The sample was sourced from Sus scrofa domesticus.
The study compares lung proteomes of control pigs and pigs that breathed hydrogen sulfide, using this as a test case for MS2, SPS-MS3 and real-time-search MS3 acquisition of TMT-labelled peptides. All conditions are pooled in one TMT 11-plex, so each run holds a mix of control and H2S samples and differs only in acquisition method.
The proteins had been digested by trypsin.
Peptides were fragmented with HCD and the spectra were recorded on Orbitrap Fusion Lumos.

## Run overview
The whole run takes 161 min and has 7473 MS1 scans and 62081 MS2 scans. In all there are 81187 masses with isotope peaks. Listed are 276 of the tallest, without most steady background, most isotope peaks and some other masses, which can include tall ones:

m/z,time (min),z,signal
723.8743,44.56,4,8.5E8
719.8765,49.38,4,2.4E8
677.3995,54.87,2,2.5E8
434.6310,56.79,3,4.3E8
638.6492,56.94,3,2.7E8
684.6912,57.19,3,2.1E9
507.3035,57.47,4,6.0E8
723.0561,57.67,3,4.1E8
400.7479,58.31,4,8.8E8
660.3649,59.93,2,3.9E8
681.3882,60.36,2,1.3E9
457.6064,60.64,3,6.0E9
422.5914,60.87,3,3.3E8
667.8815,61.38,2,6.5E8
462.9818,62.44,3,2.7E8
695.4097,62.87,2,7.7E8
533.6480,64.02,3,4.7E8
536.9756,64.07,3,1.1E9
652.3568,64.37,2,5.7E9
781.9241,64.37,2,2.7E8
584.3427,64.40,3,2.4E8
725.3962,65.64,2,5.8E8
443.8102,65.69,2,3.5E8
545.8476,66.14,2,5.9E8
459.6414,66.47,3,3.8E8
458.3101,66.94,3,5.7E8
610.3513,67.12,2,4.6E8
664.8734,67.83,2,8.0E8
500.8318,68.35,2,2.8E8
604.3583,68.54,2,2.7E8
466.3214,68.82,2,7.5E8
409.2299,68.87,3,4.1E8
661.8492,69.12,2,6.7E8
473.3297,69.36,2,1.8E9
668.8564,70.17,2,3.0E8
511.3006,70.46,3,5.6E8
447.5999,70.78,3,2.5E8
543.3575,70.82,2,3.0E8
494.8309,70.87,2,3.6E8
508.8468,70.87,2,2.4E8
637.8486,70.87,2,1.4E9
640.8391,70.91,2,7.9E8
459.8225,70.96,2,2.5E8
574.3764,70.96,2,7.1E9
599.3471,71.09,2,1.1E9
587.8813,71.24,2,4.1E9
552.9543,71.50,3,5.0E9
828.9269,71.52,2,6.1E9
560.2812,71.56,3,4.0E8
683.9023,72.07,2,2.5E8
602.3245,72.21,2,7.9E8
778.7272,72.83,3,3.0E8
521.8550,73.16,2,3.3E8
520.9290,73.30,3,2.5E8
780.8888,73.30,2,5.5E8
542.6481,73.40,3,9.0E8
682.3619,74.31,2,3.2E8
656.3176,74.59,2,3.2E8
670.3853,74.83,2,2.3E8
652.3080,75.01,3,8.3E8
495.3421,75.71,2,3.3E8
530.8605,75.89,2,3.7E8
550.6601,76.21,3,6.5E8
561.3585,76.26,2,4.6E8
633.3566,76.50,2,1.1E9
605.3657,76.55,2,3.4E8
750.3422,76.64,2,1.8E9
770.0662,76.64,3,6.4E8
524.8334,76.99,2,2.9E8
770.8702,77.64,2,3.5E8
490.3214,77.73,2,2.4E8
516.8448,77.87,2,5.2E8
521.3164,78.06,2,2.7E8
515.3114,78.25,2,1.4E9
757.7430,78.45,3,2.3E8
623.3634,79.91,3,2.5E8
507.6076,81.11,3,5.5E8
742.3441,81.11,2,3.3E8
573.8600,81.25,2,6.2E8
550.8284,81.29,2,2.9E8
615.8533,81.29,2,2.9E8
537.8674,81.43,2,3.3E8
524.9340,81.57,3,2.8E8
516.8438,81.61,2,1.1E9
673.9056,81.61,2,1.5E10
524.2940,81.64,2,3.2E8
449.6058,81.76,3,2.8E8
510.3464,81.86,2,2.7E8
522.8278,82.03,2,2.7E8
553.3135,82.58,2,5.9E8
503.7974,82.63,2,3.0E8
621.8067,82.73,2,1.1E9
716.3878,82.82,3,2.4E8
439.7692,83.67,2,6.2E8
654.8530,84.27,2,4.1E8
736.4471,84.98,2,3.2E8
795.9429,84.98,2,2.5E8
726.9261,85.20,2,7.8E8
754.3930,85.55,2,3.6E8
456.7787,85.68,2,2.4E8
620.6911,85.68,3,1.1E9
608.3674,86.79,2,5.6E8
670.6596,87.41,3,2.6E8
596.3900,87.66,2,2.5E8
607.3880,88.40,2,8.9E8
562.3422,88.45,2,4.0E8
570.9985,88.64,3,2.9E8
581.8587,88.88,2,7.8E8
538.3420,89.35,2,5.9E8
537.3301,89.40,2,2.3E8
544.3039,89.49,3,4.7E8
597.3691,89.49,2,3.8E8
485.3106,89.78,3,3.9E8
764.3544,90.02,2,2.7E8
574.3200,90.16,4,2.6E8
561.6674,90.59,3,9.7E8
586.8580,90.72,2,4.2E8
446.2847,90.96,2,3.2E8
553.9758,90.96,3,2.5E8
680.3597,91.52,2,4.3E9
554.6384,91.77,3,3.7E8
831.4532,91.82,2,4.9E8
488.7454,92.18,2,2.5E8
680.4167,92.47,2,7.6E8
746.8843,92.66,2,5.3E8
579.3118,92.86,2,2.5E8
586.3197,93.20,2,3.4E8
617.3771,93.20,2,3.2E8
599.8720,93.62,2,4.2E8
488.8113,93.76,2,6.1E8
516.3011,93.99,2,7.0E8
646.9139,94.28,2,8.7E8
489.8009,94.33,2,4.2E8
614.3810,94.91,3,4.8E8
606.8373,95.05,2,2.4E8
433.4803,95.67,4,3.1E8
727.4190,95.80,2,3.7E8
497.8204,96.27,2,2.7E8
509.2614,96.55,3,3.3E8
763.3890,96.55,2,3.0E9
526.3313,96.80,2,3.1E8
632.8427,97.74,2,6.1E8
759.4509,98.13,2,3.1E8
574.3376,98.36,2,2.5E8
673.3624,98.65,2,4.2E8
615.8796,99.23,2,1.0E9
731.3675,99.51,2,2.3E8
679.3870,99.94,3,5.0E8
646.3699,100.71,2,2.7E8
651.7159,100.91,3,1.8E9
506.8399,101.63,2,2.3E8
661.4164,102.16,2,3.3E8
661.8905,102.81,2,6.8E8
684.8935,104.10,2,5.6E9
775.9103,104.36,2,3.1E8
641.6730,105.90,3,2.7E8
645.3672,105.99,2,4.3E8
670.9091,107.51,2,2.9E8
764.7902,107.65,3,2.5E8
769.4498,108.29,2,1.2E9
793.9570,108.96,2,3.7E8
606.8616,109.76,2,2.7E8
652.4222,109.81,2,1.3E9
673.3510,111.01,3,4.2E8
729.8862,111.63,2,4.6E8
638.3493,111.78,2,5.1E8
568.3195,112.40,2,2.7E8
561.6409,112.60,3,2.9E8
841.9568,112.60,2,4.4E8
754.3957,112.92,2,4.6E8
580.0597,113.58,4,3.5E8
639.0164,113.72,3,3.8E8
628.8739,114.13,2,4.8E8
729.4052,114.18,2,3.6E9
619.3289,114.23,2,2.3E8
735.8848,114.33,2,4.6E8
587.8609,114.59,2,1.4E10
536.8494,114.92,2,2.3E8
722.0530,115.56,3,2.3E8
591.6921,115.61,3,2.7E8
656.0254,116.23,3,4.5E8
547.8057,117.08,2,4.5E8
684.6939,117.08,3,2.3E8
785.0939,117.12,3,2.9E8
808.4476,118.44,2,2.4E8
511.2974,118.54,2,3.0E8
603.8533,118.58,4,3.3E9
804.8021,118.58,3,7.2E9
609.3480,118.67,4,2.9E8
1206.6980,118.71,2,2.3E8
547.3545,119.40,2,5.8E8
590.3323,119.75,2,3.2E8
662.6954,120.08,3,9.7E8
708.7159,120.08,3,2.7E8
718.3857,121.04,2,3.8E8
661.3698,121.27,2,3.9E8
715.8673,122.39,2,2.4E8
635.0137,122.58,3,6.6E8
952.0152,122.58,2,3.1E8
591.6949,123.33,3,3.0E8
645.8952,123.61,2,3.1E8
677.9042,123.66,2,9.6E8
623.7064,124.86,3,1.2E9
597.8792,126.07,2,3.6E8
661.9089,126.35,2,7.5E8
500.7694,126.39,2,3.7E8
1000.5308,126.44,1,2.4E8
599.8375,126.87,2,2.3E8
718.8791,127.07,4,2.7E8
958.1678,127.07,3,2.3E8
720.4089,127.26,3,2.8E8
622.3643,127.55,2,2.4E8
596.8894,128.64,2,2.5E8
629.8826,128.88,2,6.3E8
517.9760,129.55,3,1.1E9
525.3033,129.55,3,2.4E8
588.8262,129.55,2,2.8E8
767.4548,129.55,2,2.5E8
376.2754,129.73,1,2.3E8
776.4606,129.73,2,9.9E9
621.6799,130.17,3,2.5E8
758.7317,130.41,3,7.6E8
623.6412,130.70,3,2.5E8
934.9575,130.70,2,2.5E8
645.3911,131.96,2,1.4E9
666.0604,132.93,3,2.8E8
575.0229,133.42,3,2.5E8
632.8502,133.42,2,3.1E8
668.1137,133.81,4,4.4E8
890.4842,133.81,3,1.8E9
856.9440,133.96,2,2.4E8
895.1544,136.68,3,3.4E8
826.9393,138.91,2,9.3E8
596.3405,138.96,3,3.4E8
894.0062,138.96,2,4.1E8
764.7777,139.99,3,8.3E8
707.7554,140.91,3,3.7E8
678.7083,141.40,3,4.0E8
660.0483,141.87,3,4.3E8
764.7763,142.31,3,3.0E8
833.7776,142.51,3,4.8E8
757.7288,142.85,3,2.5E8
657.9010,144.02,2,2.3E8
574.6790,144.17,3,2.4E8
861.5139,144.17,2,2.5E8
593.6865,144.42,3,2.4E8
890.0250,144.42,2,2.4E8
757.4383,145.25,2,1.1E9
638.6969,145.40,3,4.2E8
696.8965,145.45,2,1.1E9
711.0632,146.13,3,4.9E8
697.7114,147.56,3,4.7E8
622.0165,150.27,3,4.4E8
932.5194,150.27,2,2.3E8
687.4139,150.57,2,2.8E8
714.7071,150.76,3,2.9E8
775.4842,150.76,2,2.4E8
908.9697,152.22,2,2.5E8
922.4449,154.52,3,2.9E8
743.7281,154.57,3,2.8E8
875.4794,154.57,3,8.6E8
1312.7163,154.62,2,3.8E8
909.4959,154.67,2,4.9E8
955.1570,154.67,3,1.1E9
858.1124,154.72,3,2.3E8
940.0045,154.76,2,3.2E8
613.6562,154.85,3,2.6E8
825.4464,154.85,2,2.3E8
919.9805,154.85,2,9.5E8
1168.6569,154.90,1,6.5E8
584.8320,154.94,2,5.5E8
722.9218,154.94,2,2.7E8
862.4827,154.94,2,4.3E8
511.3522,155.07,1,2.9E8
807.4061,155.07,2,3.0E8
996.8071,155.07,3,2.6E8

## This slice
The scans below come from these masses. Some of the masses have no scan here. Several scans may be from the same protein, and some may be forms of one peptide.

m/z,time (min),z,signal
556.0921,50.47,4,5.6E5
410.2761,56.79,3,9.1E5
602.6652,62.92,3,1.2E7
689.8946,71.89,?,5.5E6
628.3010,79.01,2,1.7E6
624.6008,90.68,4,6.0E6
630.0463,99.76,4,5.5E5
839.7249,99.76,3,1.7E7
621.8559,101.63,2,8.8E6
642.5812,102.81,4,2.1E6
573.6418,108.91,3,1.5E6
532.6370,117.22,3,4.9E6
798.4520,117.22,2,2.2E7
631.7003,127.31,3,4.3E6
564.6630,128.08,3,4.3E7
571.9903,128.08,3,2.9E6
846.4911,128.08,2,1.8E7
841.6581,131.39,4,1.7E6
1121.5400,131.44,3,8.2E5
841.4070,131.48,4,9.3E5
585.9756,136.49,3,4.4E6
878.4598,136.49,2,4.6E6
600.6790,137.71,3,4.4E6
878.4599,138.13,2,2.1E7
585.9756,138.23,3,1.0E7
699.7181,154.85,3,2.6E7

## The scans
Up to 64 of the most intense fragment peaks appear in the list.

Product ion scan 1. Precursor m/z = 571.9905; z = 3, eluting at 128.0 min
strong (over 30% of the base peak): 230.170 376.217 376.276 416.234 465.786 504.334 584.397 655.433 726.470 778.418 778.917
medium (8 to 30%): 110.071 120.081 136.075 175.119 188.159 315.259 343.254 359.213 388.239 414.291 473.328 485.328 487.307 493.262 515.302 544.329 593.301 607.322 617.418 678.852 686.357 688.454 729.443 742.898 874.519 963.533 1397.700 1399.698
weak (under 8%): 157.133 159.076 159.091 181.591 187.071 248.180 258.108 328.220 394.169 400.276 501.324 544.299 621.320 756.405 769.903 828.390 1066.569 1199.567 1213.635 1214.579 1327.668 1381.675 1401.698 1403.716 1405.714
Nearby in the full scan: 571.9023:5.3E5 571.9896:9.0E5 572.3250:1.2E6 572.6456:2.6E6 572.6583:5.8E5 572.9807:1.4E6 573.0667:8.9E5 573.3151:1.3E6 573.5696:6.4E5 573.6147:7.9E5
Peak annotations: 376.276 = y1 +K[TMT6plex], 473.328 = y2 +P, 729.443 = y5 +AAN, 1066.569 = y8 +SLD[Cation:Na], 1213.635 = y9 +F, 607.322 = y9^2+, 686.357 = y11^2+ +GT, 343.254 = b1 +[TMT6plex]-L, 400.276 = b2 +G, 501.324 = b3 +T, 315.259 = a1, 120.081 = immonium F, 230.170 = cleaved tag
Possible sequences:
  [TMT6plex]-LGTFSLDAANPK[TMT6plex], carrying a sodium ion in place of a proton (+21.982 Da) at an undetermined site | 0.90
Protein: Laminin subunit alpha-5 (A0A480MW82)

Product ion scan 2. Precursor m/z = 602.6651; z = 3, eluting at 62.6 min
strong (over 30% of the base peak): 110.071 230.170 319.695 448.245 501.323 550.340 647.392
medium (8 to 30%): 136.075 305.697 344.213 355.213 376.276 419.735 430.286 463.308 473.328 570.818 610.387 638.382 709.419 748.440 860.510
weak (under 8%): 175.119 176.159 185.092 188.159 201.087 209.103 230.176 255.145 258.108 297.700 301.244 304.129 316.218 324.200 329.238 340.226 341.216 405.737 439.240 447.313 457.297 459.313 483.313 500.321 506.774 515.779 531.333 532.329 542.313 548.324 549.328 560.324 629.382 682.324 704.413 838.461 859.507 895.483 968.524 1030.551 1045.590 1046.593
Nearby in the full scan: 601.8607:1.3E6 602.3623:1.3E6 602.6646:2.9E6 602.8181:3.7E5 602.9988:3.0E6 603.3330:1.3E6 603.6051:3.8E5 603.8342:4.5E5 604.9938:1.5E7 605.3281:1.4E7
Peak annotations: 376.276 = y1 +K[TMT6plex], 463.308 = y2 +S, 550.340 = y3 +S, 647.392 = y4 +P, 324.200 = y4^2+, 748.440 = y5 +T, 968.524 = y7 +GY, 329.238 = b1 +[TMT6plex]-V, 430.286 = b2 +T, 501.323 = b3 +A, 638.382 = b4 +H, 319.695 = b4^2+, 709.419 = b5 +A, 355.213 = b5^2+, 838.461 = b6 +E, 419.735 = b6^2+, 895.483 = b7 +G, 448.245 = b7^2+, 532.329 = y3-H2O, 629.382 = y4-H2O, 483.313 = b3-H2O, 439.240 = b7-H2O^2+, 301.244 = a1, 473.328 = a3, 610.387 = a4, 185.092 = int. PS, 201.087 = int. AE, 209.103 = int. AH, 258.108 = int. AEG, 110.071 = immonium H, 136.075 = immonium Y, 230.170 = cleaved tag
Possible sequences:
  [TMT6plex]-VTAHAEGYTPSSK[TMT6plex] | 0.99
Protein: Adipocyte enhancer-binding protein 1 (AEBP1, A0A8D1M1E4)

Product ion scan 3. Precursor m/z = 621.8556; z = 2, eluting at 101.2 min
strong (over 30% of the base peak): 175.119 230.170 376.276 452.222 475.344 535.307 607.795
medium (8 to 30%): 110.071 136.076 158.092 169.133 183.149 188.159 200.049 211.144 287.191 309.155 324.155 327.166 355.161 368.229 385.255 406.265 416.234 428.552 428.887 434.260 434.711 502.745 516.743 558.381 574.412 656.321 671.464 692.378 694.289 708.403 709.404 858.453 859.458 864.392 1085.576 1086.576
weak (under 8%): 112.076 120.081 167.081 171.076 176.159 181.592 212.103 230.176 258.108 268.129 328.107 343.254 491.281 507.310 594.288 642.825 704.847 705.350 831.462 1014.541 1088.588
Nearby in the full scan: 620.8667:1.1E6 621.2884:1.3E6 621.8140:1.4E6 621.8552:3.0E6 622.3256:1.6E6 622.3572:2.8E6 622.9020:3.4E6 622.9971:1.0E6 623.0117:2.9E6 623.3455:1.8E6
Peak annotations: 175.119 = y1 +R, 385.255 = y3 +PL, 708.403 = y6 +PPE, 287.191 = b1 +[TMT6plex]-G, 434.260 = b2 +F, 535.307 = b3 +T, 858.453 = b6 +PPE, 158.092 = y1-NH3, 368.229 = y3-NH3, 406.265 = a2, 507.310 = a3, 324.155 = int. PPE, 120.081 = immonium F, 230.170 = cleaved tag
Possible sequences:
  [TMT6plex]-GFTPPEPLR | 0.95
Protein: a variant or close relative of Laminin subunit alpha-5 (A0A480MW82)

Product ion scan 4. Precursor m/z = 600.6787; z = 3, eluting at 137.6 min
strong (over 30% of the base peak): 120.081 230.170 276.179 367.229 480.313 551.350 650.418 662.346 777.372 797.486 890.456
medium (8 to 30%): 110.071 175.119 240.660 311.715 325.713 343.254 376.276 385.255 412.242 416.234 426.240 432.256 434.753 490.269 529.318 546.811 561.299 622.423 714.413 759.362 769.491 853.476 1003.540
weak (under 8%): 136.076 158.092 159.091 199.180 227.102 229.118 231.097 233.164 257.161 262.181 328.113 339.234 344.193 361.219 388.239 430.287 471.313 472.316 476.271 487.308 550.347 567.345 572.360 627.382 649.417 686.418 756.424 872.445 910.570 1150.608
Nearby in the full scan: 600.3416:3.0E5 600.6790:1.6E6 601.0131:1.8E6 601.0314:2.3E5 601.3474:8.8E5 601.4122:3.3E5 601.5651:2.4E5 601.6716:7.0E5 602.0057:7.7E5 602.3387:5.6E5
Peak annotations: 175.119 = y1 +R, 361.219 = y3 +SV, 432.256 = y4 +A, 561.299 = y5 +E, 662.346 = y6 +T, 777.372 = y7 +D, 890.456 = y8 +L, 1003.540 = y9 +L, 1150.608 = y10 +F, 367.229 = b1 +[TMT6plex]-H, 480.313 = b2 +L, 240.660 = b2^2+, 551.350 = b3 +A, 276.179 = b3^2+, 650.418 = b4 +V, 325.713 = b4^2+, 797.486 = b5 +F, 910.570 = b6 +L, 158.092 = y1-NH3, 257.161 = y2-NH3, 344.193 = y3-NH3, 759.362 = y7-H2O, 872.445 = y8-H2O, 339.234 = a1, 622.423 = a4, 769.491 = a5, 229.118 = int. LD, 231.097 = int. TE, 110.071 = immonium H, 120.081 = immonium F, 230.170 = cleaved tag
Possible sequences:
  [TMT6plex]-HLAVFLLDTEASVR | 0.99
Protein: Laminin subunit alpha-5 (A0A480MW82)

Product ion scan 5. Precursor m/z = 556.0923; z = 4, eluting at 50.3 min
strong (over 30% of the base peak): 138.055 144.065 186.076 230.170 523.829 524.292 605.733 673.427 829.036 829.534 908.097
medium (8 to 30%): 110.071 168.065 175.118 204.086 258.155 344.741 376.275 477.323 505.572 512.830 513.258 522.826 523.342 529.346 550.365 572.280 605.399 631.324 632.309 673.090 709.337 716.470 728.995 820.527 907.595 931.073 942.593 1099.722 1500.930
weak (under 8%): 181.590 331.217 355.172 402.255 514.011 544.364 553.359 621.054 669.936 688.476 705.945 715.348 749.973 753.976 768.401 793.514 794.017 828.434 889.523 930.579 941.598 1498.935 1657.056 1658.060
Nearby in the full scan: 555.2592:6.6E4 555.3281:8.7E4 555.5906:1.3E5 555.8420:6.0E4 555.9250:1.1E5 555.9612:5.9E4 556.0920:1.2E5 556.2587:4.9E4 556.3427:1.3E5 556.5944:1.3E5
Peak annotations: 376.275 = y1 +K[TMT6plex], 477.323 = y2 +T, 1099.722 = y6, 550.365 = y6^2+, 728.995 = y7^2+ +K[TMT6plex], 716.470 = b2 +[TMT6plex]-EK[TMT6plex], 669.936 = b6^2+, 331.217 = a1, 688.476 = a2, 138.055 = HexNAc fragment, 144.065 = HexNAc fragment, 168.065 = HexNAc-2H2O, 186.076 = HexNAc-H2O, 204.086 = HexNAc, 605.733 = Y0^3+, 673.427 = Y1^3+, 908.097 = Y0^2+, 230.170 = cleaved tag
Possible sequences:
  [TMT6plex]-EK[TMT6plex]PPK[TMT6plex]AT[Glycan:O-HexNAc2]K[TMT6plex] | 0.90
Protein: Adipocyte enhancer-binding protein 1 (AEBP1, A0A8D1M1E4)

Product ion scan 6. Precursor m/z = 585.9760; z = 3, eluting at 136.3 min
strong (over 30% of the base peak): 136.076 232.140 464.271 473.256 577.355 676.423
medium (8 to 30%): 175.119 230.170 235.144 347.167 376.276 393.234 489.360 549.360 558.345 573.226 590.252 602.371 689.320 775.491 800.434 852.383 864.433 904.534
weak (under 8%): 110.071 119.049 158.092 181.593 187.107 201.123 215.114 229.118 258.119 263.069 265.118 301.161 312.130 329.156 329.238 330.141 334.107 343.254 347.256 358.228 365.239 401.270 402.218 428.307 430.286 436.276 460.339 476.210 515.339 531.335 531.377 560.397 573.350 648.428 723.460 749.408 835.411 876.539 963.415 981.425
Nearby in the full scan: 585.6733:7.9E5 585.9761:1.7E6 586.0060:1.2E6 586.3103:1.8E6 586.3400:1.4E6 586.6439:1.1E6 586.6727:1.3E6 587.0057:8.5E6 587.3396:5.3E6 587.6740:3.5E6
Peak annotations: 175.119 = y1 +R, 232.140 = y2 +G, 347.167 = y3 +D, 476.210 = y4 +E, 590.252 = y5 +N, 689.320 = y6 +V, 852.383 = y7 +Y, 981.425 = y8 +E, 393.234 = b1 +[TMT6plex]-Y, 464.271 = b2 +A, 577.355 = b3 +L, 676.423 = b4 +V, 775.491 = b5 +V, 904.534 = b6 +E, 158.092 = y1-NH3, 215.114 = y2-NH3, 329.156 = y3-H2O, 330.141 = y3-NH3, 573.226 = y5-NH3, 963.415 = y8-H2O, 365.239 = a1, 436.276 = a2, 549.360 = a3, 648.428 = a4, 876.539 = a6, 201.123 = int. VE-CO, 229.118 = int. VE, 136.076 = immonium Y, 230.170 = cleaved tag
Possible sequences:
  [TMT6plex]-YALVVEYVNEDGR | 0.99
Protein: Laminin subunit alpha-5 (A0A480MW82)

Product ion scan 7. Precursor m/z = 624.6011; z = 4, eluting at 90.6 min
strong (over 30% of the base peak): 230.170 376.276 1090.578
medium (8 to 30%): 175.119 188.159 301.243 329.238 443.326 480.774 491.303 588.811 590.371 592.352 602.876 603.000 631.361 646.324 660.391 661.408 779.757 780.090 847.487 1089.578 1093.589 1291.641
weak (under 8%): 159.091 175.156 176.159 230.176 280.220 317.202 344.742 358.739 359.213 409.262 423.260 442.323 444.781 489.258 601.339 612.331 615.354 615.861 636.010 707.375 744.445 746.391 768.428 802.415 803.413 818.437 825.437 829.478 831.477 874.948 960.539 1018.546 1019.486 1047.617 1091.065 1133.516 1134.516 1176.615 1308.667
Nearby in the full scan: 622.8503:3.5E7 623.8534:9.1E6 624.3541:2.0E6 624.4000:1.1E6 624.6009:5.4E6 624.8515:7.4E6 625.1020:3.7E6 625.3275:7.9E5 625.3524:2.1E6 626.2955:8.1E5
Peak annotations: 376.276 = y1 +K[TMT6plex], 491.303 = y2 +D, 590.371 = y3 +V, 661.408 = y4 +A, 847.487 = y5 +W, 602.876 = y6^2+ +K[TMT6plex], 660.391 = y7^2+ +D, 768.428 = y9^2+ +TD, 358.739 = b2^2+ +[TMT6plex]-K[TMT6plex]E, 423.260 = b3^2+ +E, 960.539 = b4 +D, 480.774 = b4^2+, 1176.615 = b6 +TD, 588.811 = b6^2+, 1291.641 = b7 +D, 646.324 = b7^2+, 612.331 = b9^3+ +K[TMT6plex]W, 636.010 = b10^3+ +A, 707.375 = b12^3+ +VD, 829.478 = y5-H2O, 159.091 = immonium W, 230.170 = cleaved tag
Possible sequences:
  [TMT6plex]-K[TMT6plex]EEDTDDK[TMT6plex]WAVDK[TMT6plex] | 0.99
Protein: Adipocyte enhancer-binding protein 1 (AEBP1, A0A8D1M1E4)

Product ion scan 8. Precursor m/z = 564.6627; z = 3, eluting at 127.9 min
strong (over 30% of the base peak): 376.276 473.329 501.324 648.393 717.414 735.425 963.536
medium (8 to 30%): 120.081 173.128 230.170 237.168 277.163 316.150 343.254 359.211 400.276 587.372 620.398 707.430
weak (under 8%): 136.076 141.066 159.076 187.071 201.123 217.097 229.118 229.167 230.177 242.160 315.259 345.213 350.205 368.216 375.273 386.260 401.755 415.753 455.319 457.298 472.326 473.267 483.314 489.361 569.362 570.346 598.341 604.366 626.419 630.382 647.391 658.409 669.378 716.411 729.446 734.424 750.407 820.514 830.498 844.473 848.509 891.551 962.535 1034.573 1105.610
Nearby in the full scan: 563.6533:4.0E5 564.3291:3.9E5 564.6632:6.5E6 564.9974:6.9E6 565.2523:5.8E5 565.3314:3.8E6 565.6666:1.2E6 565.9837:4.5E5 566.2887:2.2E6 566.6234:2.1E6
Against scan 1, this peptide measures about 21.98 Da lighter. The peaks in common include that scan's b1, b2, b3, y1, y2 and y5.
Peak annotations: 376.276 = y1 +K[TMT6plex], 473.329 = y2 +P, 237.168 = y2^2+, 587.372 = y3 +N, 658.409 = y4 +A, 729.446 = y5 +A, 844.473 = y6 +D, 343.254 = b1 +[TMT6plex]-L, 400.276 = b2 +G, 501.324 = b3 +T, 648.393 = b4 +F, 735.425 = b5 +S, 848.509 = b6 +L, 963.536 = b7 +D, 1034.573 = b8 +A, 1105.610 = b9 +A, 455.319 = y2-H2O, 569.362 = y3-H2O, 570.346 = y3-NH3, 483.314 = b3-H2O, 630.382 = b4-H2O, 717.414 = b5-H2O, 830.498 = b6-H2O, 315.259 = a1, 620.398 = a4, 707.430 = a5, 820.514 = a6, 141.066 = int. GT-H2O, 159.076 = int. GT, 173.128 = int. SL-CO, 187.071 = int. DA, 201.123 = int. SL, 229.118 = int. LD, 316.150 = int. SLD, 120.081 = immonium F, 230.170 = cleaved tag
Possible sequences:
  [TMT6plex]-LGTFSLDAANPK[TMT6plex] | 0.99
Protein: Laminin subunit alpha-5 (A0A480MW82)

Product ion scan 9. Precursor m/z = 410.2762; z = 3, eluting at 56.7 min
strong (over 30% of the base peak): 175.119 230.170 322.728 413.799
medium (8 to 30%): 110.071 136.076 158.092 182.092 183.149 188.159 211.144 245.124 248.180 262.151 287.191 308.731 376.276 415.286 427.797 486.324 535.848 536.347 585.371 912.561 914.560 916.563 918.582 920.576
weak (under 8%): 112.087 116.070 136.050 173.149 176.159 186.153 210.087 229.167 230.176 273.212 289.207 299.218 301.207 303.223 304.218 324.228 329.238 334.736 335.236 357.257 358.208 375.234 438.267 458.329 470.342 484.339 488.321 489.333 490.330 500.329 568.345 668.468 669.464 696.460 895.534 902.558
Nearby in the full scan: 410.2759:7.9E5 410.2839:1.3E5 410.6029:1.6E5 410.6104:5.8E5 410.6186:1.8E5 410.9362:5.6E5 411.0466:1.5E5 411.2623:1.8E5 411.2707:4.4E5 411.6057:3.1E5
Peak annotations: 175.119 = y1 +R, 262.151 = y2 +S, 375.234 = y3 +I, 488.321 = y4 +L, 585.371 = y5 +P, 287.191 = b1 +[TMT6plex]-G, 322.728 = b2^2+ +K[TMT6plex], 427.797 = b4^2+ +PL, 484.339 = b5^2+ +I, 158.092 = y1-NH3, 245.124 = y2-NH3, 358.208 = y3-NH3, 568.345 = y5-NH3, 324.228 = int. PLI, 112.087 = immonium R-NH3, 230.170 = cleaved tag
Possible sequences:
  [TMT6plex]-GK[TMT6plex]PLISR | 0.99
Protein: AP-1 complex subunit mu-2 (A0A8D0PZR3)

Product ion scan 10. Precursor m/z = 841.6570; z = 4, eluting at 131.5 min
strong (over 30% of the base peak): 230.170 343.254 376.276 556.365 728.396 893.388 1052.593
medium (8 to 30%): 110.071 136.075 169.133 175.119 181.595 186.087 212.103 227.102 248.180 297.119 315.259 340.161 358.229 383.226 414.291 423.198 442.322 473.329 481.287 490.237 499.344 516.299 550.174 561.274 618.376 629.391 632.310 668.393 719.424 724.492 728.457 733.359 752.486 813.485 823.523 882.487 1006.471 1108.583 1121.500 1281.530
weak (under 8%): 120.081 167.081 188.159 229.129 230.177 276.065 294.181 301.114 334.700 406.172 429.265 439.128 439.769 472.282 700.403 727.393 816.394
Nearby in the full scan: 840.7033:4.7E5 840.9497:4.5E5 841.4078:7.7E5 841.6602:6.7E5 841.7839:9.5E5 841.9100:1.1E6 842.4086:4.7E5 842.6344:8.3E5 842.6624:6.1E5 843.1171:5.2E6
Peak annotations: 175.119 = y1 +R, 490.237 = y4 +NSN, 561.274 = y5 +A, 632.310 = y6 +A, 733.359 = y7 +T, 893.388 = y8 +C[Carbamidomethyl], 1006.471 = y9 +I, 1121.500 = y10 +D, 1281.530 = y11 +C[Carbamidomethyl], 343.254 = b1 +[TMT6plex]-L, 442.322 = b2 +V, 499.344 = b3 +G, 556.365 = b4 +G, 752.486 = b6 +PV, 823.523 = b7 +A, 1052.593 = b10 +GGD, 315.259 = a1, 724.492 = a6, 186.087 = int. QG, 212.103 = int. PN, 276.065 = int. C[Carbamidomethyl]D, 301.114 = int. AGGD, 340.161 = int. PNQ, 439.128 = int. YC[Carbamidomethyl]D, 136.075 = immonium Y, 230.170 = cleaved tag
Possible sequences:
  [TMT6plex]-LVGGPVAGGDPNQTIQGQYC[Carbamidomethyl]DIC[Carbamidomethyl]TAANSNR via the M+1 peak | 0.95
Protein: Laminin subunit alpha-5 (A0A480MW82)

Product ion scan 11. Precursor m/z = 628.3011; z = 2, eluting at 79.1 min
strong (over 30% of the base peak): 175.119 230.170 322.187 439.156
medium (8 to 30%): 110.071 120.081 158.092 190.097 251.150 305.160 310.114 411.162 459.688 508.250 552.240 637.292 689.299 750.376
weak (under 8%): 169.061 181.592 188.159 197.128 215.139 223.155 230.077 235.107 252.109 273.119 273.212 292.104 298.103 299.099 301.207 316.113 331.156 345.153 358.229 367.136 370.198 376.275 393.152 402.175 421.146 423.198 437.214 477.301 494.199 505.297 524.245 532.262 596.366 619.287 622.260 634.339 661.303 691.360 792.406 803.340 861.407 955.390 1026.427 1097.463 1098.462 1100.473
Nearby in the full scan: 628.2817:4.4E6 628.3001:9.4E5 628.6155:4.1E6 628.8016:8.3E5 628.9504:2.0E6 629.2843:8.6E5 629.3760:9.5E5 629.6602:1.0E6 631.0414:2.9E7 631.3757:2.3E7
Peak annotations: 175.119 = y1 +R, 393.152 = y3 +CD, 622.260 = y6 +GTA, 955.390 = y9 +GFE, 301.207 = b1 +[TMT6plex]-A, 358.229 = b2 +G, 505.297 = b3 +F, 634.339 = b4 +E, 691.360 = b5 +G, 792.406 = b6 +T, 158.092 = y1-NH3, 273.119 = y2-NH3, 273.212 = a1, 477.301 = a3, 120.081 = immonium F, 230.170 = cleaved tag
Possible sequences:
  [TMT6plex]-AGFEGTACDR | 0.99
Protein: Laminin subunit alpha-5 (A0A480MW82)

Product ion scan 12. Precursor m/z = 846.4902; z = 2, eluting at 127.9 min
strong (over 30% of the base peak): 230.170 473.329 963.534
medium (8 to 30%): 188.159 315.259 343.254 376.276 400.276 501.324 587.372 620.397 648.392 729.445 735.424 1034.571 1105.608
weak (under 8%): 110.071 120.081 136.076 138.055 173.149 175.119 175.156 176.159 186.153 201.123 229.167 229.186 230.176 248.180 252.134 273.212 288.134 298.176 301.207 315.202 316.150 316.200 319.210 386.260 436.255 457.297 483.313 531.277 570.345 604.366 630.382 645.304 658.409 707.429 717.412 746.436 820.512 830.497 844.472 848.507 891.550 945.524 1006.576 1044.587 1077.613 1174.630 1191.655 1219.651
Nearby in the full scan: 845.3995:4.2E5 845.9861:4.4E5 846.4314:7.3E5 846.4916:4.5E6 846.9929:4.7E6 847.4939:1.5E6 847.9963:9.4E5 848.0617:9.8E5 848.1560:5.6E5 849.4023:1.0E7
Same neutral mass as scan 8, at another charge and at about the same time. Recurring here: scan 8's b8, b9, y1, y2, y3, y4, y5 and y6.
Peak annotations: 376.276 = y1 +K[TMT6plex], 473.329 = y2 +P, 587.372 = y3 +N, 658.409 = y4 +A, 729.445 = y5 +A, 844.472 = y6 +D, 1044.587 = y8 +SL, 1191.655 = y9 +F, 343.254 = b1 +[TMT6plex]-L, 400.276 = b2 +G, 501.324 = b3 +T, 648.392 = b4 +F, 735.424 = b5 +S, 848.507 = b6 +L, 963.534 = b7 +D, 1034.571 = b8 +A, 1105.608 = b9 +A, 1219.651 = b10 +N, 570.345 = y3-NH3, 1174.630 = y9-NH3, 483.313 = b3-H2O, 630.382 = b4-H2O, 717.412 = b5-H2O, 830.497 = b6-H2O, 945.524 = b7-H2O, 315.259 = a1, 620.397 = a4, 707.429 = a5, 820.512 = a6, 1006.576 = a8, 1077.613 = a9, 201.123 = int. SL, 316.150 = int. SLD, 120.081 = immonium F, 230.170 = cleaved tag
Possible sequences:
  [TMT6plex]-LGTFSLDAANPK[TMT6plex] | 0.99
Protein: Laminin subunit alpha-5 (A0A480MW82)

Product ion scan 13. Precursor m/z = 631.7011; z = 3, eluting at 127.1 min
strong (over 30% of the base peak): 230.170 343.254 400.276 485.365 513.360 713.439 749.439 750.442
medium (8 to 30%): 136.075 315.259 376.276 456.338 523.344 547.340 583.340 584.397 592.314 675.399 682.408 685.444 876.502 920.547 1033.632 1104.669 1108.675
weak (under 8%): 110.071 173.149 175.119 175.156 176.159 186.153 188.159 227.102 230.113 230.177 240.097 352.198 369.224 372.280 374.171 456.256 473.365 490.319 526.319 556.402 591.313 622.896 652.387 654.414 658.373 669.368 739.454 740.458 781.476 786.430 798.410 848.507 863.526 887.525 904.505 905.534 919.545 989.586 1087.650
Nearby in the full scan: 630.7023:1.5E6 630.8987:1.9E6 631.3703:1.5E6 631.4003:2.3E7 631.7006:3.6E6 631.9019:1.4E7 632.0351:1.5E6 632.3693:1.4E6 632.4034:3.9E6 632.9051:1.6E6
Peak annotations: 376.276 = y1 +K[TMT6plex], 490.319 = y2 +N, 547.340 = y3 +G, 675.399 = y4 +Q, 904.505 = y6 +TQ, 343.254 = b1 +[TMT6plex]-I, 456.338 = b2 +L, 584.397 = b3 +Q, 713.439 = b4 +E, 876.502 = b5 +Y, 989.586 = b6 +I, 658.373 = y4-NH3, 786.430 = y5-NH3, 315.259 = a1, 556.402 = a3, 685.444 = a4, 848.507 = a5, 136.075 = immonium Y, 230.170 = cleaved tag
Possible sequences:
  [TMT6plex]-ILQEYITQQGNK[TMT6plex] | 0.99
Protein: AP-1 complex subunit mu-2 (A0A8D0PZR3)

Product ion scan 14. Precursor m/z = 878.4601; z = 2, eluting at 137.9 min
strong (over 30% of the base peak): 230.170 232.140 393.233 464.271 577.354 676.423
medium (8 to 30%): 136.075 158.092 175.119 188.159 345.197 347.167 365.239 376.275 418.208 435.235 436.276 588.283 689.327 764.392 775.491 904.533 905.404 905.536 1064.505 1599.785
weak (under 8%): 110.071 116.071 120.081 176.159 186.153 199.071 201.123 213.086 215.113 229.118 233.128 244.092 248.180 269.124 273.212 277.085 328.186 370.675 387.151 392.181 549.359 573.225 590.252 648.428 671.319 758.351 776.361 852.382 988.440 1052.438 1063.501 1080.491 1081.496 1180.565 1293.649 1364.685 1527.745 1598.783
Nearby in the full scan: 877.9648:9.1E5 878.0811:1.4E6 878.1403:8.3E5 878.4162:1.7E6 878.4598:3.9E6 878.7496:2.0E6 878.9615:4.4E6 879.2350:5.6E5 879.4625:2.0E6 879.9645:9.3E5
Same neutral mass as scan 6, at another charge, but 2 min later. Shared peaks include that scan's b5, b6, y1, y2, y3, y5, y6 and y7.
Peak annotations: 175.119 = y1 +R, 232.140 = y2 +G, 347.167 = y3 +D, 590.252 = y5 +NE, 689.327 = y6 +V, 852.382 = y7 +Y, 1080.491 = y9 +VE, 393.233 = b1 +[TMT6plex]-Y, 464.271 = b2 +A, 577.354 = b3 +L, 676.423 = b4 +V, 775.491 = b5 +V, 904.533 = b6 +E, 158.092 = y1-NH3, 215.113 = y2-NH3, 573.225 = y5-NH3, 365.239 = a1, 436.276 = a2, 549.359 = a3, 648.428 = a4, 201.123 = int. VE-CO, 229.118 = int. VE, 244.092 = int. NE, 328.186 = int. VVE, 392.181 = int. VEY, 136.075 = immonium Y, 230.170 = cleaved tag, 905.536 = b6 13C, 1081.496 = y9 13C
Possible sequences:
  [TMT6plex]-YALVVEYVNEDGR | 0.99
Protein: Laminin subunit alpha-5 (A0A480MW82)

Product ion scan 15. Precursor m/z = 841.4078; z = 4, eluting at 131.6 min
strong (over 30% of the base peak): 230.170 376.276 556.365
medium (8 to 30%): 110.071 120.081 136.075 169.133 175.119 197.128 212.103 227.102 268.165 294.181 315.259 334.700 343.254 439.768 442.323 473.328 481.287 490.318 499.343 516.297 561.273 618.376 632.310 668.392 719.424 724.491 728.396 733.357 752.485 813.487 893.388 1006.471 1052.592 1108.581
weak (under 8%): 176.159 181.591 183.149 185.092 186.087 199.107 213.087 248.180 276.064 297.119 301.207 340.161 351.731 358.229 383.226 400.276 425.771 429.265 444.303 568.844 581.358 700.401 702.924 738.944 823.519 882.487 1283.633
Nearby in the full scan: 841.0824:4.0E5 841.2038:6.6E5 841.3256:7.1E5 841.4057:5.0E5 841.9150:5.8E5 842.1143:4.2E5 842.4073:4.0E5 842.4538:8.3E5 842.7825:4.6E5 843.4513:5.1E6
Peak annotations: 175.119 = y1 +R, 561.273 = y5, 632.310 = y6 +A, 733.357 = y7 +T, 893.388 = y8 +C[Carbamidomethyl], 1006.471 = y9 +I, 343.254 = b1 +[TMT6plex]-L, 442.323 = b2 +V, 499.343 = b3 +G, 556.365 = b4 +G, 752.485 = b6 +PV, 823.519 = b7 +A, 1052.592 = b10 +GGD, 315.259 = a1, 724.491 = a6, 186.087 = int. AGG, 212.103 = int. GGP, 268.165 = int. PVA, 340.161 = int. PNQ, 136.075 = immonium Y, 230.170 = cleaved tag
Possible sequences:
  [TMT6plex]-LVGGPVAGGDPNQTIQGQYC[Carbamidomethyl]DIC[Carbamidomethyl]TAANSNR | 0.90
Protein: Laminin subunit alpha-5 (A0A480MW82)

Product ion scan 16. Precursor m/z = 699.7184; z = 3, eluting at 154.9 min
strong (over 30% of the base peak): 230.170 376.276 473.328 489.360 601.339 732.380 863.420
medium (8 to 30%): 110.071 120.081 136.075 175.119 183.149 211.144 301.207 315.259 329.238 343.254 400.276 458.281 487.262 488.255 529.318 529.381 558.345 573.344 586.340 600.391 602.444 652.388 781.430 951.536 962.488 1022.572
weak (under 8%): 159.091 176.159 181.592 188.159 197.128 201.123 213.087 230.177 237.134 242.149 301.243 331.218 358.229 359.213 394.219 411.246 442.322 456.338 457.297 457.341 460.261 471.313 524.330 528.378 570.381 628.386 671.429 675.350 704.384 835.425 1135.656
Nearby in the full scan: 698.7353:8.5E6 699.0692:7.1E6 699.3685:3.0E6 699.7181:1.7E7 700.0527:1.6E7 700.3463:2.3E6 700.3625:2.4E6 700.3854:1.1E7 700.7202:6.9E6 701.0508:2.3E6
Peak annotations: 175.119 = y1 +R, 411.246 = y3 +HV, 524.330 = y4 +L, 652.388 = y5 +Q, 781.430 = y6 +E, 951.536 = y8 +GL, 1022.572 = y9 +A, 1135.656 = y10 +L, 359.213 = b1 +[TMT6plex]-E, 488.255 = b2 +E, 601.339 = b3 +L, 732.380 = b4 +M, 863.420 = b5 +M, 962.488 = b6 +V, 394.219 = y3-NH3, 331.218 = a1, 460.261 = a2, 573.344 = a3, 704.384 = a4, 835.425 = a5, 242.149 = int. LAG, 110.071 = immonium H, 230.170 = cleaved tag
Possible sequences:
  [TMT6plex]-EELMMVLAGLEQLHVR | 0.99
Protein: Laminin subunit alpha-5 (A0A480MW82)

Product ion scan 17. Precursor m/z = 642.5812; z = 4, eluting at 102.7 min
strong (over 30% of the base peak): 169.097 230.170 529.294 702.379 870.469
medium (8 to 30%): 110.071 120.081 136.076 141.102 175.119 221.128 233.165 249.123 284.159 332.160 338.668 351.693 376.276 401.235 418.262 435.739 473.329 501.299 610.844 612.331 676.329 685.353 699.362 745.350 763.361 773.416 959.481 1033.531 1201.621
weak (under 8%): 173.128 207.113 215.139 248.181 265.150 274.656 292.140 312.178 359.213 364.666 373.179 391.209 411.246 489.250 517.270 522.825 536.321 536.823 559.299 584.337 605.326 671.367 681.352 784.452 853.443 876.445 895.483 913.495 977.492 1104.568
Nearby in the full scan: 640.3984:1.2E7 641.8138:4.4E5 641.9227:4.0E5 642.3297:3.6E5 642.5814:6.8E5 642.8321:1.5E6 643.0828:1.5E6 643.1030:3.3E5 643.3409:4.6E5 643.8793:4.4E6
Peak annotations: 175.119 = y1 +R, 312.178 = y2 +H, 411.246 = y3 +V, 274.656 = y4^2+ +H, 605.326 = y5 +G, 702.379 = y6 +P, 351.693 = y6^2+, 773.416 = y7 +A, 870.469 = y8 +P, 435.739 = y8^2+, 1033.531 = y9 +Y, 517.270 = y9^2+, 1104.568 = y10 +A, 1201.621 = y11 +P, 401.235 = b2 +[TMT6plex]-GN, 529.294 = b3 +Q, 676.329 = b4 +M[Oxidation], 763.361 = b5 +S, 876.445 = b6 +I, 977.492 = b7 +T, 685.353 = y6-NH3, 853.443 = y8-NH3, 612.331 = b4-CH4SO, 699.362 = b5-CH4SO, 745.350 = b5-H2O, 913.495 = b7-CH4SO, 959.481 = b7-H2O, 501.299 = a3, 141.102 = int. PA-CO, 169.097 = int. PA, 215.139 = int. IT, 221.128 = int. TF-CO, 249.123 = int. TF, 292.140 = int. PGH, 332.160 = int. PAY, 391.209 = int. PGHV, 559.299 = int. PAPGHV, 110.071 = immonium H, 120.081 = immonium F, 136.076 = immonium Y, 230.170 = cleaved tag
Possible sequences:
  [TMT6plex]-GNQM[Oxidation]SITFLEPAYPAPGHVHR | 0.99
Protein: Laminin subunit alpha-5 (A0A480MW82)

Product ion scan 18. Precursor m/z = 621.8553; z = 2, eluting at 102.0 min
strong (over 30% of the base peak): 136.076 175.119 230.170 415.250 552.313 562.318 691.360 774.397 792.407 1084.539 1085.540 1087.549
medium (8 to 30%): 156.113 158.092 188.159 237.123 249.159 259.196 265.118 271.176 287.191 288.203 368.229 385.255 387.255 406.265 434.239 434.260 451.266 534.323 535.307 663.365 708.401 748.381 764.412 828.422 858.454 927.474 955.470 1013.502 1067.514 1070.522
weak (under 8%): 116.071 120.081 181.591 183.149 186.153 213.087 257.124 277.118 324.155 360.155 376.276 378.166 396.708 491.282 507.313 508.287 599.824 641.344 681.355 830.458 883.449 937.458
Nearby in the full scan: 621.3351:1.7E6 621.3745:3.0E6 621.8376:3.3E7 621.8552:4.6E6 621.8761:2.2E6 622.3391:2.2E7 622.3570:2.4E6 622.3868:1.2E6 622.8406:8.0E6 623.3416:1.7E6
The same precursor as scan 3. The peaks in common include scan 3's b1, b2, b3, b6, y1, y3 and y6.
Peak annotations: 175.119 = y1 +R, 288.203 = y2 +L, 385.255 = y3 +P, 708.401 = y6 +PPE, 287.191 = b1 +[TMT6plex]-G, 434.260 = b2 +F, 535.307 = b3 +T, 858.454 = b6 +PPE, 158.092 = y1-NH3, 271.176 = y2-NH3, 368.229 = y3-NH3, 259.196 = a1, 406.265 = a2, 507.313 = a3, 830.458 = a6, 324.155 = int. PPE, 120.081 = immonium F, 230.170 = cleaved tag
Possible sequences:
  [TMT6plex]-GFTPPEPLR | 0.99
Protein: a variant or close relative of Laminin subunit alpha-5 (A0A480MW82)
Likely co-fragmented peptide: [TMT6plex]-GQFETYLR (2+, m/z 621.84): 415.250 = b2, 451.266 = y3, 552.313 = y4, 562.318 = b3, 681.355 = y5, 691.360 = b4, 792.407 = b5, 828.422 = y6, 955.470 = b6

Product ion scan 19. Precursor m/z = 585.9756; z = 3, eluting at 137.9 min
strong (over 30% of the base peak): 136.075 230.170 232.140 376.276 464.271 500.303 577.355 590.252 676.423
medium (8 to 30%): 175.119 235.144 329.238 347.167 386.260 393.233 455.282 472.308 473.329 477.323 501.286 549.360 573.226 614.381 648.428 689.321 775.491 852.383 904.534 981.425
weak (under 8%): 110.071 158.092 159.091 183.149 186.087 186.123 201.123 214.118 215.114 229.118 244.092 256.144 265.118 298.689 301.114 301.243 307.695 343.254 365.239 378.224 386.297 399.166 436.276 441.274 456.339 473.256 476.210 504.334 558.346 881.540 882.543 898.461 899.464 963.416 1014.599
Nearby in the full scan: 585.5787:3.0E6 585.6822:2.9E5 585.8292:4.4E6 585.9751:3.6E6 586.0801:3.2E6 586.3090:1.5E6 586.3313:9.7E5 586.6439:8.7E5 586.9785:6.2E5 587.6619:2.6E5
The same neutral mass as scan 14, in a different charge state and at about the same time. The peaks in common include scan 14's b5, b6, y1, y2, y3, y5, y6 and y7.
Peak annotations: 175.119 = y1 +R, 232.140 = y2 +G, 347.167 = y3 +D, 476.210 = y4 +E, 590.252 = y5 +N, 689.321 = y6 +V, 852.383 = y7 +Y, 981.425 = y8 +E, 393.233 = b1 +[TMT6plex]-Y, 464.271 = b2 +A, 577.355 = b3 +L, 676.423 = b4 +V, 775.491 = b5 +V, 904.534 = b6 +E, 158.092 = y1-NH3, 215.114 = y2-NH3, 573.226 = y5-NH3, 963.416 = y8-H2O, 365.239 = a1, 436.276 = a2, 549.360 = a3, 648.428 = a4, 186.123 = int. VN-CO, 201.123 = int. VE-CO, 214.118 = int. VN, 229.118 = int. VE, 244.092 = int. NE, 136.075 = immonium Y, 230.170 = cleaved tag
Possible sequences:
  [TMT6plex]-YALVVEYVNEDGR | 0.99
Protein: Laminin subunit alpha-5 (A0A480MW82)
Likely co-fragmented peptide: [TMT6plex]-VGNPWDANVLYGPLHTK[TMT6plex] (4+, m/z 585.58): 376.276 = y1, 386.260 = b2, 477.323 = y2, 500.303 = b3, 614.381 = y3, 881.540 = y6, 898.461 = b6

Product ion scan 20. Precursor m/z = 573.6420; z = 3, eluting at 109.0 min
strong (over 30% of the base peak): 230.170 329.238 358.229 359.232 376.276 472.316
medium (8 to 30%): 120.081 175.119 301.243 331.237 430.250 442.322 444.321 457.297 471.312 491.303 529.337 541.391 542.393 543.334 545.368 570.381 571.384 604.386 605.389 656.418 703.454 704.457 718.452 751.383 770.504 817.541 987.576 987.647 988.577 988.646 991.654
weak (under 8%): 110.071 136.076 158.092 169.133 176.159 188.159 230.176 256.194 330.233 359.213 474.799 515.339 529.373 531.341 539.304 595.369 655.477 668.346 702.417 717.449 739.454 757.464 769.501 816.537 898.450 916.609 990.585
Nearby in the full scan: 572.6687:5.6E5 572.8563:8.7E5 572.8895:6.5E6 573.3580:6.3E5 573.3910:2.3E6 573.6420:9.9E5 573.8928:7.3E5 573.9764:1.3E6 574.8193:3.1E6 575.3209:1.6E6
Peak annotations: 175.119 = y1 +R, 539.304 = y4 +QVH, 668.346 = y5 +E, 359.213 = b1 +[TMT6plex]-E, 430.250 = b2 +A, 543.334 = b3 +L, 656.418 = b4 +L, 757.464 = b5 +T, 158.092 = y1-NH3, 751.383 = y6-CH4SO, 898.450 = y7-CH4SO, 739.454 = b5-H2O, 987.576 = b7-CH4SO, 515.339 = a3, 110.071 = immonium H, 120.081 = immonium F, 230.170 = cleaved tag, 988.577 = b7-CH4SO 13C
Possible sequences:
  [TMT6plex]-EALLTFM[Oxidation]EQVHR | 0.99
Protein: Adipocyte enhancer-binding protein 1 (AEBP1, A0A8D1M1E4)

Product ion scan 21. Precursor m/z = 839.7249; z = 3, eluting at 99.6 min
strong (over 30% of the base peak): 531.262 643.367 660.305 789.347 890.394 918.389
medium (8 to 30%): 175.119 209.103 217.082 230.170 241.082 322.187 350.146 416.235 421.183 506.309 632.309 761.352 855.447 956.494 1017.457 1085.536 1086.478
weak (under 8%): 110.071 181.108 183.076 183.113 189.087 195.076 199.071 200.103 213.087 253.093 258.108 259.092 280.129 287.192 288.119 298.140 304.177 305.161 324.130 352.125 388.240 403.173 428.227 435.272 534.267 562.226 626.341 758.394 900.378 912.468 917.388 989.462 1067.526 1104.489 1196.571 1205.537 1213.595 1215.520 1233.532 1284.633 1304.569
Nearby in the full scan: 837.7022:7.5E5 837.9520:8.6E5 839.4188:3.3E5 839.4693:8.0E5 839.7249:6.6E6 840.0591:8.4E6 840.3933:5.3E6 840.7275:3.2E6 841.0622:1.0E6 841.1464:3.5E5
Peak annotations: 175.119 = y1 +R, 322.187 = y2 +F, 435.272 = y3 +I, 506.309 = y4 +A, 643.367 = y5 +H, 758.394 = y6 +D, 855.447 = y7 +P, 428.227 = y7^2+, 956.494 = y8 +T, 1085.536 = y9 +E, 1213.595 = y10 +Q, 1284.633 = y11 +A, 287.192 = b1 +[TMT6plex]-G, 416.235 = b2 +E, 531.262 = b3 +D, 660.305 = b4 +E, 789.347 = b5 +E, 918.389 = b6 +E, 1017.457 = b7 +V, 1104.489 = b8 +S, 1233.532 = b9 +E, 1304.569 = b10 +A, 304.177 = y2-H2O, 305.161 = y2-NH3, 626.341 = y5-NH3, 1067.526 = y9-H2O, 534.267 = y9-H2O^2+, 1196.571 = y10-NH3, 900.378 = b6-H2O, 1086.478 = b8-H2O, 1215.520 = b9-H2O, 388.240 = a2, 632.309 = a4, 761.352 = a5, 890.394 = a6, 989.462 = a7, 1205.537 = a9, 181.108 = int. HA-CO, 189.087 = int. SE-CO, 199.071 = int. SE-H2O, 200.103 = int. AQ, 209.103 = int. HA, 213.087 = int. PD, 217.082 = int. SE, 241.082 = int. EE-H2O, 253.093 = int. DH, 258.108 = int. QE, 259.092 = int. EE, 288.119 = int. SEA, 324.130 = int. DHA, 350.146 = int. PDH, 421.183 = int. PDHA, 110.071 = immonium H, 230.170 = cleaved tag
Possible sequences:
  [TMT6plex]-GEDEEEVSEAQETPDHAIFR | 0.99
Protein: Adipocyte enhancer-binding protein 1 (AEBP1, A0A8D1M1E4)

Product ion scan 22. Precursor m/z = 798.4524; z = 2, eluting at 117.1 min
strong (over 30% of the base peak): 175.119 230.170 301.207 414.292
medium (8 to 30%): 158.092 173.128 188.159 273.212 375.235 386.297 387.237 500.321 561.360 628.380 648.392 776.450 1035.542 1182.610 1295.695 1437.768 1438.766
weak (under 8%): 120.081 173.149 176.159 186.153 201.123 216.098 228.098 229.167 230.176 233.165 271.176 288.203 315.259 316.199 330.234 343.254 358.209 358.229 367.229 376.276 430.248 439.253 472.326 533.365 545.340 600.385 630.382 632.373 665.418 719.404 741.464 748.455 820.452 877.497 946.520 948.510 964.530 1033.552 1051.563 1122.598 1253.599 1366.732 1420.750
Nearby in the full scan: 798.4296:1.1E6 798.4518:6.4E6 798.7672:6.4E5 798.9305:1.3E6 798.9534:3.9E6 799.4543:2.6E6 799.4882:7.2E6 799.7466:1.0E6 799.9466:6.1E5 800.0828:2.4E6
Peak annotations: 175.119 = y1 +R, 288.203 = y2 +L, 375.235 = y3 +S, 545.340 = y5 +AV, 632.373 = y6 +S, 719.404 = y7 +S, 820.452 = y8 +T, 948.510 = y9 +Q, 1035.542 = y10 +S, 1182.610 = y11 +F, 1295.695 = y12 +L, 301.207 = b1 +[TMT6plex]-A, 414.292 = b2 +L, 561.360 = b3 +F, 648.392 = b4 +S, 776.450 = b5 +Q, 877.497 = b6 +T, 964.530 = b7 +S, 1051.563 = b8 +S, 1122.598 = b9 +A, 158.092 = y1-NH3, 271.176 = y2-NH3, 358.209 = y3-NH3, 630.382 = b4-H2O, 946.520 = b7-H2O, 1033.552 = b8-H2O, 273.212 = a1, 386.297 = a2, 533.365 = a3, 748.455 = a5, 173.128 = int. SL-CO, 201.123 = int. SL, 216.098 = int. SQ, 120.081 = immonium F, 230.170 = cleaved tag
Possible sequences:
  [TMT6plex]-ALFSQTSSAVSLR | 0.99
Protein: Laminin subunit alpha-5 (A0A480MW82)

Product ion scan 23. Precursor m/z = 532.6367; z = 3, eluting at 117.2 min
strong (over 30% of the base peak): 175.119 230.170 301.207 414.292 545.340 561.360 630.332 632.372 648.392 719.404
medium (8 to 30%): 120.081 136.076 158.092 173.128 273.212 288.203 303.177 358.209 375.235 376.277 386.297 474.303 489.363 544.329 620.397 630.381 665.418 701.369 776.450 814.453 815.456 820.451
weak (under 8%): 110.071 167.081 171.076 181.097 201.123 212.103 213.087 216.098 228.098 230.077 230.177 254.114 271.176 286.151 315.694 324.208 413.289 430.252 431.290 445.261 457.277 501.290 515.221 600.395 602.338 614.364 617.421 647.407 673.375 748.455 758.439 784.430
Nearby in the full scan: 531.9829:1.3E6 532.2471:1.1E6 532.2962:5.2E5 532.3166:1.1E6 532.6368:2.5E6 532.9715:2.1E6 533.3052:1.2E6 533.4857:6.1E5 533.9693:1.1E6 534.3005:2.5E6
The same neutral mass as scan 22, at another charge and at about the same time. The peaks in common include scan 22's b5, y1, y2, y3, y5, y6, y7 and y8.
Peak annotations: 175.119 = y1 +R, 288.203 = y2 +L, 375.235 = y3 +S, 474.303 = y4 +V, 545.340 = y5 +A, 632.372 = y6 +S, 719.404 = y7 +S, 820.451 = y8 +T, 301.207 = b1 +[TMT6plex]-A, 414.292 = b2 +L, 561.360 = b3 +F, 648.392 = b4 +S, 776.450 = b5 +Q, 158.092 = y1-NH3, 271.176 = y2-NH3, 358.209 = y3-NH3, 457.277 = y4-NH3, 614.364 = y6-H2O, 630.381 = b4-H2O, 758.439 = b5-H2O, 273.212 = a1, 386.297 = a2, 620.397 = a4, 748.455 = a5, 173.128 = int. SL-CO, 201.123 = int. SL, 216.098 = int. SQ, 120.081 = immonium F, 230.170 = cleaved tag
Possible sequences:
  [TMT6plex]-ALFSQTSSAVSLR | 0.99
Protein: Laminin subunit alpha-5 (A0A480MW82)

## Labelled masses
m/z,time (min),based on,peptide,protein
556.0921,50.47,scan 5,[TMT6plex]-EK[TMT6plex]PPK[TMT6plex]AT[Glycan:O-HexNAc2]K[TMT6plex],AEBP1
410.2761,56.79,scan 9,[TMT6plex]-GK[TMT6plex]PLISR,AP-1 complex subunit mu-2 (A0A8D0PZR3)
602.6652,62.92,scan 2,[TMT6plex]-VTAHAEGYTPSSK[TMT6plex],AEBP1
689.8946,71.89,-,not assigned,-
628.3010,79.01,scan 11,[TMT6plex]-AGFEGTACDR,Laminin subunit alpha-5 (A0A480MW82)
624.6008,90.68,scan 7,[TMT6plex]-K[TMT6plex]EEDTDDK[TMT6plex]WAVDK[TMT6plex],AEBP1
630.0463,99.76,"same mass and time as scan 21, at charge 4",[TMT6plex]-GEDEEEVSEAQETPDHAIFR,AEBP1
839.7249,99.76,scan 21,[TMT6plex]-GEDEEEVSEAQETPDHAIFR,AEBP1
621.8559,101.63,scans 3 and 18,[TMT6plex]-GFTPPEPLR,a variant or close relative of Laminin subunit alpha-5 (A0A480MW82)
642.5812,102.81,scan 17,[TMT6plex]-GNQM[Oxidation]SITFLEPAYPAPGHVHR,Laminin subunit alpha-5 (A0A480MW82)
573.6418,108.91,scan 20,[TMT6plex]-EALLTFM[Oxidation]EQVHR,AEBP1
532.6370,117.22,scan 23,[TMT6plex]-ALFSQTSSAVSLR,Laminin subunit alpha-5 (A0A480MW82)
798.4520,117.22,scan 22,[TMT6plex]-ALFSQTSSAVSLR,Laminin subunit alpha-5 (A0A480MW82)
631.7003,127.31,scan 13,[TMT6plex]-ILQEYITQQGNK[TMT6plex],AP-1 complex subunit mu-2 (A0A8D0PZR3)
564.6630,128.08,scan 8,[TMT6plex]-LGTFSLDAANPK[TMT6plex],Laminin subunit alpha-5 (A0A480MW82)
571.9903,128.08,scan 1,"[TMT6plex]-LGTFSLDAANPK[TMT6plex], carrying a sodium ion in place of a proton (+21.982 Da) at an undetermined site",Laminin subunit alpha-5 (A0A480MW82)
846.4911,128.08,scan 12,[TMT6plex]-LGTFSLDAANPK[TMT6plex],Laminin subunit alpha-5 (A0A480MW82)
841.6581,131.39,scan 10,[TMT6plex]-LVGGPVAGGDPNQTIQGQYC[Carbamidomethyl]DIC[Carbamidomethyl]TAANSNR via the M+1 peak,Laminin subunit alpha-5 (A0A480MW82)
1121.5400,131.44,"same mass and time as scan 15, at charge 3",[TMT6plex]-LVGGPVAGGDPNQTIQGQYC[Carbamidomethyl]DIC[Carbamidomethyl]TAANSNR,Laminin subunit alpha-5 (A0A480MW82)
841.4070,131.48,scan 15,[TMT6plex]-LVGGPVAGGDPNQTIQGQYC[Carbamidomethyl]DIC[Carbamidomethyl]TAANSNR,Laminin subunit alpha-5 (A0A480MW82)
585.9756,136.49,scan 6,[TMT6plex]-YALVVEYVNEDGR,Laminin subunit alpha-5 (A0A480MW82)
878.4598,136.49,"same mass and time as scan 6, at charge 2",[TMT6plex]-YALVVEYVNEDGR,Laminin subunit alpha-5 (A0A480MW82)
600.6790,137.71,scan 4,[TMT6plex]-HLAVFLLDTEASVR,Laminin subunit alpha-5 (A0A480MW82)
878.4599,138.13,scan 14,[TMT6plex]-YALVVEYVNEDGR,Laminin subunit alpha-5 (A0A480MW82)
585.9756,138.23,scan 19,[TMT6plex]-YALVVEYVNEDGR,Laminin subunit alpha-5 (A0A480MW82)
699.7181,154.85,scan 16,[TMT6plex]-EELMMVLAGLEQLHVR,Laminin subunit alpha-5 (A0A480MW82)

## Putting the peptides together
- Scans 1, 3, 4, 6, 8, 10, 11, 12, 14, 15, 16, 17, 18, 19, 22 and 23: 9 peptides of Laminin subunit alpha-5 (A0A480MW82) or of its close relatives.
- Scans 2, 5, 7, 20 and 21: 5 peptides of Adipocyte enhancer-binding protein 1 (AEBP1, A0A8D1M1E4). These scans cover residues 122-129, 415-427, 861-880, 962-973 and 1020-1032 of its 1206 residues.
- Scans 9 and 13: 2 peptides of AP-1 complex subunit mu-2 (A0A8D0PZR3). These scans cover residues 87-93 and 204-215 of its 504 residues.